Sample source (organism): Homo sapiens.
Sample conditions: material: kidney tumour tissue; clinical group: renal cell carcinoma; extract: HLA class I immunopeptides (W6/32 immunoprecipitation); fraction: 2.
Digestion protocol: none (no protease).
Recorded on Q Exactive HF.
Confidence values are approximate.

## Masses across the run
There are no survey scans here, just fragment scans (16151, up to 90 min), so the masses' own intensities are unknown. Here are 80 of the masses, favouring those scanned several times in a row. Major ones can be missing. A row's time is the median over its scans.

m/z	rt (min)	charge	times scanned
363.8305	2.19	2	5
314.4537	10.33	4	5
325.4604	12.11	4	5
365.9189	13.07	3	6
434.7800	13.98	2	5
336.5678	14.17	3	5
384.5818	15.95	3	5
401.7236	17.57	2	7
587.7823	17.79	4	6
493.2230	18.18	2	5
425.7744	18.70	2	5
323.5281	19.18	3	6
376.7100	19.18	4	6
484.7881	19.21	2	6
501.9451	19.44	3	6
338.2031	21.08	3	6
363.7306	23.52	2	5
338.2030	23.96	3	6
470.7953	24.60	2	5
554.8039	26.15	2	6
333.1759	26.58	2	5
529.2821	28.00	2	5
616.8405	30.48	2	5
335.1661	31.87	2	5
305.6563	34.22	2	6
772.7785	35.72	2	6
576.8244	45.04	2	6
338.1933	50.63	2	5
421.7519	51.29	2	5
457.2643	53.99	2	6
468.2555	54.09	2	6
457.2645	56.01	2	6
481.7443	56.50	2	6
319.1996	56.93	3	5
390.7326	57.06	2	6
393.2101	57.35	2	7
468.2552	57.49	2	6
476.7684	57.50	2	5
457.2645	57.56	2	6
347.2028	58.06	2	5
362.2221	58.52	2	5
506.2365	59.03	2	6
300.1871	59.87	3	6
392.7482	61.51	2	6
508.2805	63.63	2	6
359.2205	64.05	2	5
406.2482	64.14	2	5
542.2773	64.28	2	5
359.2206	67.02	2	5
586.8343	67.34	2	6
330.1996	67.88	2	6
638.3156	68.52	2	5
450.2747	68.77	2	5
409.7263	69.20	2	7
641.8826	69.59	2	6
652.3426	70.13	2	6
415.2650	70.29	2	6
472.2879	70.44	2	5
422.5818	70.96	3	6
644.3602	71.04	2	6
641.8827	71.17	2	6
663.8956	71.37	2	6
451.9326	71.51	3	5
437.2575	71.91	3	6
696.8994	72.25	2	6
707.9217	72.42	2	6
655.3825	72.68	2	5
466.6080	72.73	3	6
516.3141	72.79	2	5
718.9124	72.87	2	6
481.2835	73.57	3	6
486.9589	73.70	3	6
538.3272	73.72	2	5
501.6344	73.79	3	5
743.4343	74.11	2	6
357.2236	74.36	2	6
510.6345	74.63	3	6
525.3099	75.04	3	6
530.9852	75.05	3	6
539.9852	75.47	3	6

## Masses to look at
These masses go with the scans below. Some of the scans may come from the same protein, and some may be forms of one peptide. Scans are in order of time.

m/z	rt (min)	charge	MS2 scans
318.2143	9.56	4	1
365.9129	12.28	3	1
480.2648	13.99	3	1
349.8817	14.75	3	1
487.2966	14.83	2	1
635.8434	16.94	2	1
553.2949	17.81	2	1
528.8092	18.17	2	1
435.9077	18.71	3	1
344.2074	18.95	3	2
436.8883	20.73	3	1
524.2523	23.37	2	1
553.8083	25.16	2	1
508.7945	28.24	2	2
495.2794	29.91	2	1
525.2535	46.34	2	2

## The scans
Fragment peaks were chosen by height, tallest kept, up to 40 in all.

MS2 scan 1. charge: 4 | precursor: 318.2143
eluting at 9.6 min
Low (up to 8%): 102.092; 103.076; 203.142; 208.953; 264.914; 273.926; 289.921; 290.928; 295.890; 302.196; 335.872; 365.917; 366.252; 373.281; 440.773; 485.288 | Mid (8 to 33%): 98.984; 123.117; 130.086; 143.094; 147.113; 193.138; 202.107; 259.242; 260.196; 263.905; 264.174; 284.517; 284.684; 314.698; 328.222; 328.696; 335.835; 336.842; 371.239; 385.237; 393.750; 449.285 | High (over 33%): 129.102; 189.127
Interpretation: RTLRELKILK [99%]
Protein: Mitogen-activated protein kinase 7 (MAPK7, Q13164)
Ions assigned: 129.102 -> y1-18 | 130.086 -> y1-17 | 147.113 -> y1 | 260.196 -> y2 | 264.174 -> b4(2+) | 328.696 -> b5(2+) | 371.239 -> b3 | 373.281 -> y3 | 385.237 -> b6(2+) | 440.773 -> b7-17(2+) | 449.285 -> b7(2+)

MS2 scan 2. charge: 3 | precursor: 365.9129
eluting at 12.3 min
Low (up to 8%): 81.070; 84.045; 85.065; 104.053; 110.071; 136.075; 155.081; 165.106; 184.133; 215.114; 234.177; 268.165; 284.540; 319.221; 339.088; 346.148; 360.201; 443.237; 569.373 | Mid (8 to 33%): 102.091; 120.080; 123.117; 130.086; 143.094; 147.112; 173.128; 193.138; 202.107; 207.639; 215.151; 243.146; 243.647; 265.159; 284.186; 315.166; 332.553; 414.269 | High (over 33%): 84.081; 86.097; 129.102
Interpretation: KIQAKIPGLK [90%]
Protein: Reticulon-4 (RTN4, Q9NQC3)
Ions assigned: 84.045 -> immonium Q-17 | 84.081 -> immonium K-17 | 86.097 -> immonium L/I | 129.102 -> y1-18 | 130.086 -> y1-17 | 147.112 -> y1 | 207.639 -> y4(2+) | 268.165 -> int IPG | 414.269 -> y4 | 569.373 -> b5

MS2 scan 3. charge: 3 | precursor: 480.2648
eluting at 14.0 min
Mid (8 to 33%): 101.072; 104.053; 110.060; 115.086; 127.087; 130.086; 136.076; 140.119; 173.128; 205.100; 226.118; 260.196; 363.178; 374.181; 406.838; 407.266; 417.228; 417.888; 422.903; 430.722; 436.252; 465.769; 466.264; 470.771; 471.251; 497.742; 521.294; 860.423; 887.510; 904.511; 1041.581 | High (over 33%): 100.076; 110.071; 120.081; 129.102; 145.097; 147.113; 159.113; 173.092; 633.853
Interpretation: ATPQHQQQLFLK [99%]
Protein: AP2-associated protein kinase 1 (AAK1, Q2M2I8)
Ions assigned: 101.072 -> immonium Q | 110.071 -> immonium H | 120.081 -> immonium F | 129.102 -> y1-18 | 130.086 -> y1-17 | 145.097 -> a2 | 147.113 -> y1 | 173.092 -> b2 | 226.118 -> int PQ | 260.196 -> y2 | 363.178 -> int PQH | 407.266 -> y3 | 422.903 -> y10(3+) | 521.294 -> y8(2+) | 633.853 -> y10(2+) | 1041.581 -> y8

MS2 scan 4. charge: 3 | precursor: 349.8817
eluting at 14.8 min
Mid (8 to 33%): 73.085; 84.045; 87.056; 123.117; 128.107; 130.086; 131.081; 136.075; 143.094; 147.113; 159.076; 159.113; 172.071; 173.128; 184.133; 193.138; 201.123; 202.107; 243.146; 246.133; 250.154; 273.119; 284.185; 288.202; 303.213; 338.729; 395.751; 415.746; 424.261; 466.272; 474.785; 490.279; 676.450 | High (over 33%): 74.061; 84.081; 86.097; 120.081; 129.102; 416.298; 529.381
Interpretation: VTGNFILRK [99%]
Protein: F-box only protein 22 (FBXO22, Q8NEZ5)
Ions assigned: 74.061 -> y1(2+) | 84.081 -> immonium K-17 | 86.097 -> immonium L/I | 87.056 -> immonium N | 120.081 -> immonium F | 129.102 -> y1-18 | 130.086 -> y1-17 | 131.081 -> int TG-28 | 147.113 -> y1 | 159.076 -> int TG | 172.071 -> int GN | 173.128 -> a2 | 201.123 -> b2 | 273.119 -> int TGN | 303.213 -> y2 | 338.729 -> y5(2+) | 395.751 -> y6(2+) | 415.746 -> y7-17(2+) | 416.298 -> y3 | 424.261 -> y7(2+) | 466.272 -> y8-17(2+) | 474.785 -> y8(2+) | 529.381 -> y4 | 676.450 -> y5

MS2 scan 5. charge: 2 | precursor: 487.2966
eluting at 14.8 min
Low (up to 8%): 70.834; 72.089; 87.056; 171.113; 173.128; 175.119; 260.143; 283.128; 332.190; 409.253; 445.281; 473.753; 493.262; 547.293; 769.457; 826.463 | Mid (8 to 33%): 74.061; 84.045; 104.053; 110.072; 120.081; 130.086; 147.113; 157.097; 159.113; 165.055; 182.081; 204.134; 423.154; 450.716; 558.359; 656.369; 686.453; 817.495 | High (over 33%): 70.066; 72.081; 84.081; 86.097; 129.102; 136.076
Interpretation: GVMKLIGQK [99%]
Protein: RNA-binding protein 43 (RBM43, Q6ZSC3)
Ions assigned: 72.081 -> immonium V | 84.045 -> immonium Q-17 | 84.081 -> immonium K-17 | 86.097 -> immonium L/I | 104.053 -> immonium M | 129.102 -> a2 | 130.086 -> y1-17 | 147.113 -> y1 | 157.097 -> b2 | 171.113 -> int IG | 260.143 -> a3 | 332.190 -> y3 | 409.253 -> y7(2+) | 445.281 -> y4 | 558.359 -> y5 | 686.453 -> y6 | 817.495 -> y7

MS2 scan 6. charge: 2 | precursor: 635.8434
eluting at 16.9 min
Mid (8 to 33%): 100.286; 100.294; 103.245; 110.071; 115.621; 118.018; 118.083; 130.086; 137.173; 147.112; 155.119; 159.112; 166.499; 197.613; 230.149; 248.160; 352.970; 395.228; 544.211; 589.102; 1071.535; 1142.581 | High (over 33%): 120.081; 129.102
Interpretation: KAFNQSSIFTK [99%]
Protein: Zinc finger protein 92 (ZNF92, Q03936)
Ions assigned: 120.081 -> immonium F | 129.102 -> y1-18 | 130.086 -> y1-17 | 147.112 -> y1 | 230.149 -> y2-18 | 248.160 -> y2 | 395.228 -> y3 | 1071.535 -> y9 | 1142.581 -> y10

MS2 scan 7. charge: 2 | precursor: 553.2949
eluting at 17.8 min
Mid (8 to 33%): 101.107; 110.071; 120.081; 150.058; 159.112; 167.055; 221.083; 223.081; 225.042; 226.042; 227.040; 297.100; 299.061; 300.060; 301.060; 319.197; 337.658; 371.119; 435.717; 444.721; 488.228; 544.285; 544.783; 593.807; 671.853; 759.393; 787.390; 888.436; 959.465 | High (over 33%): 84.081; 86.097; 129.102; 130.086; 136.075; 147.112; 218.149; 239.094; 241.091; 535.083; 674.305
Interpretation: RAMEWITAK [99%]
Protein: ATP-dependent 6-phosphofructokinase, platelet type (PFKP, Q01813)
Ions assigned: 84.081 -> immonium K-17 | 86.097 -> immonium L/I | 101.107 -> immonium K | 129.102 -> y1-18 | 130.086 -> y1-17 | 147.112 -> y1 | 218.149 -> y2 | 319.197 -> y3 | 337.658 -> b5(2+) | 435.717 -> b7-18(2+) | 444.721 -> b7(2+) | 488.228 -> b4 | 544.285 -> precursor-18(2+) | 544.783 -> precursor-17(2+) | 674.305 -> b5 | 759.393 -> a6 | 787.390 -> b6 | 888.436 -> b7 | 959.465 -> b8

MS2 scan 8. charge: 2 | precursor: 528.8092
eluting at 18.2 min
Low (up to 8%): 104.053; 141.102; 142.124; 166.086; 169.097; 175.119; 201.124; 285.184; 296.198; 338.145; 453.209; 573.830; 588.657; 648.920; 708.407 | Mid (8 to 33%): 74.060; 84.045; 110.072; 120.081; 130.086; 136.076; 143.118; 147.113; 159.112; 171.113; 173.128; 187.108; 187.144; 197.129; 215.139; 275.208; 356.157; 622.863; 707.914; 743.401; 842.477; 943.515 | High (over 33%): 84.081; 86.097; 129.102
Interpretation: ITVSYAFKK [99%]
Protein: Splicing factor 3B subunit 4 (SF3B4, Q15427)
Ions assigned: 74.060 -> immonium T | 84.081 -> immonium K-17 | 86.097 -> immonium L/I | 120.081 -> immonium F | 129.102 -> y1-18 | 130.086 -> y1-17 | 136.076 -> immonium Y | 147.113 -> y1 | 159.112 -> int VS-28 | 169.097 -> int VS-18 | 173.128 -> int TV-28 | 187.108 -> int VS | 187.144 -> a2 | 197.129 -> b2-18 | 201.124 -> int TV | 215.139 -> b2 | 275.208 -> y2 | 296.198 -> b3-18 | 743.401 -> y6 | 842.477 -> y7 | 943.515 -> y8

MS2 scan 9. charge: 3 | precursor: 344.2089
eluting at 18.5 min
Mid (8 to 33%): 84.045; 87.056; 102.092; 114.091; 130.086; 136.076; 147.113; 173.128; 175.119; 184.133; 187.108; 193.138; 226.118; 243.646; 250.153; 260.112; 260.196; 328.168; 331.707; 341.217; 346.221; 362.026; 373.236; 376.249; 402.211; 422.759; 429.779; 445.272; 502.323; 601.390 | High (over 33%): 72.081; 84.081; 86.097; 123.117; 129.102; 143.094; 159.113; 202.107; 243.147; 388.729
Interpretation: SVDKVLELK [98%]
Protein: Heterogeneous nuclear ribonucleoprotein D-like (HNRNPDL, O14979)
Ions assigned: 72.081 -> immonium V | 84.045 -> immonium E-18 | 84.081 -> immonium K-17 | 86.097 -> immonium L/I | 129.102 -> y1-18 | 130.086 -> y1-17 | 147.113 -> y1 | 159.113 -> a2 | 187.108 -> b2 | 260.196 -> y2 | 422.759 -> y7(2+) | 502.323 -> y4 | 601.390 -> y5

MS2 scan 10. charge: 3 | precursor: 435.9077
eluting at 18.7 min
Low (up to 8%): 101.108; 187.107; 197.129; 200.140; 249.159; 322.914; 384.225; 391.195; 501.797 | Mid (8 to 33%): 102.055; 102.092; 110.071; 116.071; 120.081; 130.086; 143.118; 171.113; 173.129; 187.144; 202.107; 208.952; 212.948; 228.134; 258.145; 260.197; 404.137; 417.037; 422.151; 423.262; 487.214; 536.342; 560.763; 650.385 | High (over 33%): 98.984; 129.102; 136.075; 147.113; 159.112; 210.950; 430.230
Interpretation: KVSDPENLYLK [99%]
Protein: Nuclear factor interleukin-3-regulated protein (NFIL3, Q16649)
Ions assigned: 101.108 -> a1 | 102.055 -> immonium E | 129.102 -> y1-18 | 130.086 -> y1-17 | 136.075 -> immonium Y | 147.113 -> y1 | 260.197 -> y2 | 391.195 -> int NLY | 423.262 -> y3 | 430.230 -> b4 | 536.342 -> y4 | 650.385 -> y5

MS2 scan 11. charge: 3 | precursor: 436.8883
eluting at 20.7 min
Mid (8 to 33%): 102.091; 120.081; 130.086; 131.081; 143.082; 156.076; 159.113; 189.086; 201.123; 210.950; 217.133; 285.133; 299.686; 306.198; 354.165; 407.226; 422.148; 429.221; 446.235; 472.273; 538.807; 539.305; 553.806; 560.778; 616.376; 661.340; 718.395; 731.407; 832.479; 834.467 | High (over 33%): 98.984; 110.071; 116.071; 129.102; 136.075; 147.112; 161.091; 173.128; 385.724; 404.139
Interpretation: STM(ox)ELDEALRK [90%]
Protein: IQ motif and SEC7 domain-containing protein 1 (IQSEC1, Q6DN90)
Ions assigned: 129.102 -> y1-18 | 130.086 -> y1-17 | 147.112 -> y1 | 161.091 -> a2 | 189.086 -> b2 | 299.686 -> y5-18(2+) | 616.376 -> y5 | 731.407 -> y6

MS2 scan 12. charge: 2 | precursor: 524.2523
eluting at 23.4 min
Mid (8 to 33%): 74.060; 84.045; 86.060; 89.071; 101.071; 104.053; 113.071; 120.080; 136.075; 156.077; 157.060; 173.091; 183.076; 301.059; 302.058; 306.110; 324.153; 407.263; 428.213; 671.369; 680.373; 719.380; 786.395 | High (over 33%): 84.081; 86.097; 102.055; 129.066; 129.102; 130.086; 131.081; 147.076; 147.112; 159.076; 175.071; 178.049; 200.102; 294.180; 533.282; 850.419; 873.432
Interpretation: SSSDTYLFK [99%]
Protein: RNA-binding protein 43 (RBM43, Q6ZSC3)
Ions assigned: 74.060 -> immonium T | 84.081 -> immonium K-17 | 86.097 -> immonium L/I | 120.080 -> immonium F | 129.102 -> y1-18 | 130.086 -> y1-17 | 136.075 -> immonium Y | 147.076 -> a2 | 147.112 -> y1 | 157.060 -> b2-18 | 175.071 -> b2 | 294.180 -> y2 | 407.263 -> y3 | 428.213 -> y7-18(2+) | 671.369 -> y5 | 786.395 -> y6 | 873.432 -> y7

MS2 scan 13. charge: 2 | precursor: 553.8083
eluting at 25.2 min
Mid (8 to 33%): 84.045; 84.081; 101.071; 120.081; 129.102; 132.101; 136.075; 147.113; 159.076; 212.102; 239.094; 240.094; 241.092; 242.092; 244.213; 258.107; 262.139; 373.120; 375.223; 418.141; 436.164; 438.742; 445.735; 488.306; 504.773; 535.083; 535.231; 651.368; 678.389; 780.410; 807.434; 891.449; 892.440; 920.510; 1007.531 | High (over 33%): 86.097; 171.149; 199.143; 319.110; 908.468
Interpretation: VVQEYILDK [99%]
Protein: Translocating chain-associated membrane protein 2 (TRAM2, Q15035)
Ions assigned: 84.045 -> immonium E-18 | 84.081 -> immonium K-17 | 86.097 -> immonium L/I | 101.071 -> immonium Q | 129.102 -> y1-18 | 136.075 -> immonium Y | 147.113 -> y1 | 171.149 -> a2 | 199.143 -> b2 | 258.107 -> int QE | 262.139 -> y2 | 375.223 -> y3 | 445.735 -> y7-18(2+) | 488.306 -> y4 | 651.368 -> y5 | 780.410 -> y6 | 891.449 -> y7-17 | 908.468 -> y7 | 1007.531 -> y8

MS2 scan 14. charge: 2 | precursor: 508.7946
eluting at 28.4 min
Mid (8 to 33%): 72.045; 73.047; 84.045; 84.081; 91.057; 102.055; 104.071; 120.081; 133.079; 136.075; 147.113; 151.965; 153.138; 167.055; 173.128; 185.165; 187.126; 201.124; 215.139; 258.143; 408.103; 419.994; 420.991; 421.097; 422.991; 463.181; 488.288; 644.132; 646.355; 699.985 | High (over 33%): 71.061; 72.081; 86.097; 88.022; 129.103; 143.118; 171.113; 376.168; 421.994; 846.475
Interpretation: AVSLGTPIMK [98%]
Protein: Protein ECT2 (ECT2, Q9H8V3)
Ions assigned: 72.081 -> immonium V | 84.081 -> immonium K-17 | 86.097 -> immonium L/I | 129.103 -> y1-18 | 143.118 -> a2 | 147.113 -> y1 | 171.113 -> b2 | 258.143 -> b3 | 488.288 -> y4 | 646.355 -> y6 | 846.475 -> y8

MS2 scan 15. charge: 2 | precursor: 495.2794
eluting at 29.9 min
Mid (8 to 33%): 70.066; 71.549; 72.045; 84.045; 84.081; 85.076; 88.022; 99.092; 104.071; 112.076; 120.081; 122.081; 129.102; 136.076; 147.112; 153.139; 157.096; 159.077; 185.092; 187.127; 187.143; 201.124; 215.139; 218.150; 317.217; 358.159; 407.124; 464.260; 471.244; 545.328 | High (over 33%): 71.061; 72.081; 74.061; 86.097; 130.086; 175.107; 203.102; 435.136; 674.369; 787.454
Interpretation: TTLEDIVAK [99%]
Protein: Versican core protein (VCAN, P13611)
Ions assigned: 72.081 -> immonium V | 74.061 -> a1 | 84.045 -> immonium E-18 | 84.081 -> immonium K-17 | 86.097 -> immonium L/I | 129.102 -> y1-18 | 130.086 -> y1-17 | 147.112 -> y1 | 175.107 -> a2 | 185.092 -> b2-18 | 187.143 -> int TL-28 | 201.124 -> y2-17 | 203.102 -> b2 | 215.139 -> int TL | 218.150 -> y2 | 317.217 -> y3 | 358.159 -> int LED | 471.244 -> int LEDI | 545.328 -> y5 | 674.369 -> y6 | 787.454 -> y7

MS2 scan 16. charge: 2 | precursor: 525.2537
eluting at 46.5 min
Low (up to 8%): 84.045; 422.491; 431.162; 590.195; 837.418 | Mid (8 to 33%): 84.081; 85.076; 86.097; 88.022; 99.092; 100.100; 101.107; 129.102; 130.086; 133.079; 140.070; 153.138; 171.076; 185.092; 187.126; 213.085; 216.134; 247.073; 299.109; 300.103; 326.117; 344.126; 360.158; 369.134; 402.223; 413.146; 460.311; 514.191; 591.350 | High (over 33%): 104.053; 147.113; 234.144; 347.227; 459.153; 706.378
Interpretation: (pyro)-QTMDMIISK [99%]
Protein: Golgi pH regulator A (GPR89A, B7ZAQ6)
Ions assigned: 84.045 -> a1 | 84.081 -> immonium K-17 | 86.097 -> immonium L/I | 101.107 -> immonium K | 104.053 -> immonium M | 129.102 -> y1-18 | 130.086 -> y1-17 | 147.113 -> y1 | 185.092 -> a2 | 213.085 -> b2 | 216.134 -> y2-18 | 234.144 -> y2 | 247.073 -> int MD | 326.117 -> b3-18 | 344.126 -> b3 | 347.227 -> y3 | 360.158 -> int DMI | 459.153 -> b4 | 460.311 -> y4 | 590.195 -> b5 | 591.350 -> y5 | 706.378 -> y6 | 837.418 -> y7

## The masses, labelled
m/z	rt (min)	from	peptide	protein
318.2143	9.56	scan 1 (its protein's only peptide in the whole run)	RTLRELKILK	MAPK7 (rests on one peptide)
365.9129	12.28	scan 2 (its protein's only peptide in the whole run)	KIQAKIPGLK	RTN4 (rests on one peptide)
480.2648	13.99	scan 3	ATPQHQQQLFLK	AAK1
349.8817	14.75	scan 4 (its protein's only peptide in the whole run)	VTGNFILRK	FBXO22 (rests on one peptide)
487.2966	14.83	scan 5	GVMKLIGQK	RBM43
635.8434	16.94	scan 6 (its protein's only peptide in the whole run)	KAFNQSSIFTK	ZNF92 (rests on one peptide)
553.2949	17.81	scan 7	RAMEWITAK	PFKP
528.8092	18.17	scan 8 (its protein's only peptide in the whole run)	ITVSYAFKK	SF3B4 (rests on one peptide)
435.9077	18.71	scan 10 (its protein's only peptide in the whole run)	KVSDPENLYLK	NFIL3 (rests on one peptide)
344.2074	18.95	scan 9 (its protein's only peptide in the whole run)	SVDKVLELK	HNRNPDL (rests on one peptide)
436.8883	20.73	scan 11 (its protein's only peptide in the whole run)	STM(ox)ELDEALRK	IQSEC1 (rests on one peptide)
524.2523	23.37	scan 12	SSSDTYLFK	RBM43
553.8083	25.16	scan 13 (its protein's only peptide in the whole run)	VVQEYILDK	TRAM2 (rests on one peptide)
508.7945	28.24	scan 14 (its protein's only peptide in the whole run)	AVSLGTPIMK	ECT2 (rests on one peptide)
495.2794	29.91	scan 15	TTLEDIVAK	VCAN
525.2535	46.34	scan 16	(pyro)-QTMDMIISK	GPR89A

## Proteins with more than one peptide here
- Scans 5 and 12: 2 peptides of RNA-binding protein 43 (RBM43, Q6ZSC3). These scans cover residues 337-345 and 347-355 of its 357 residues.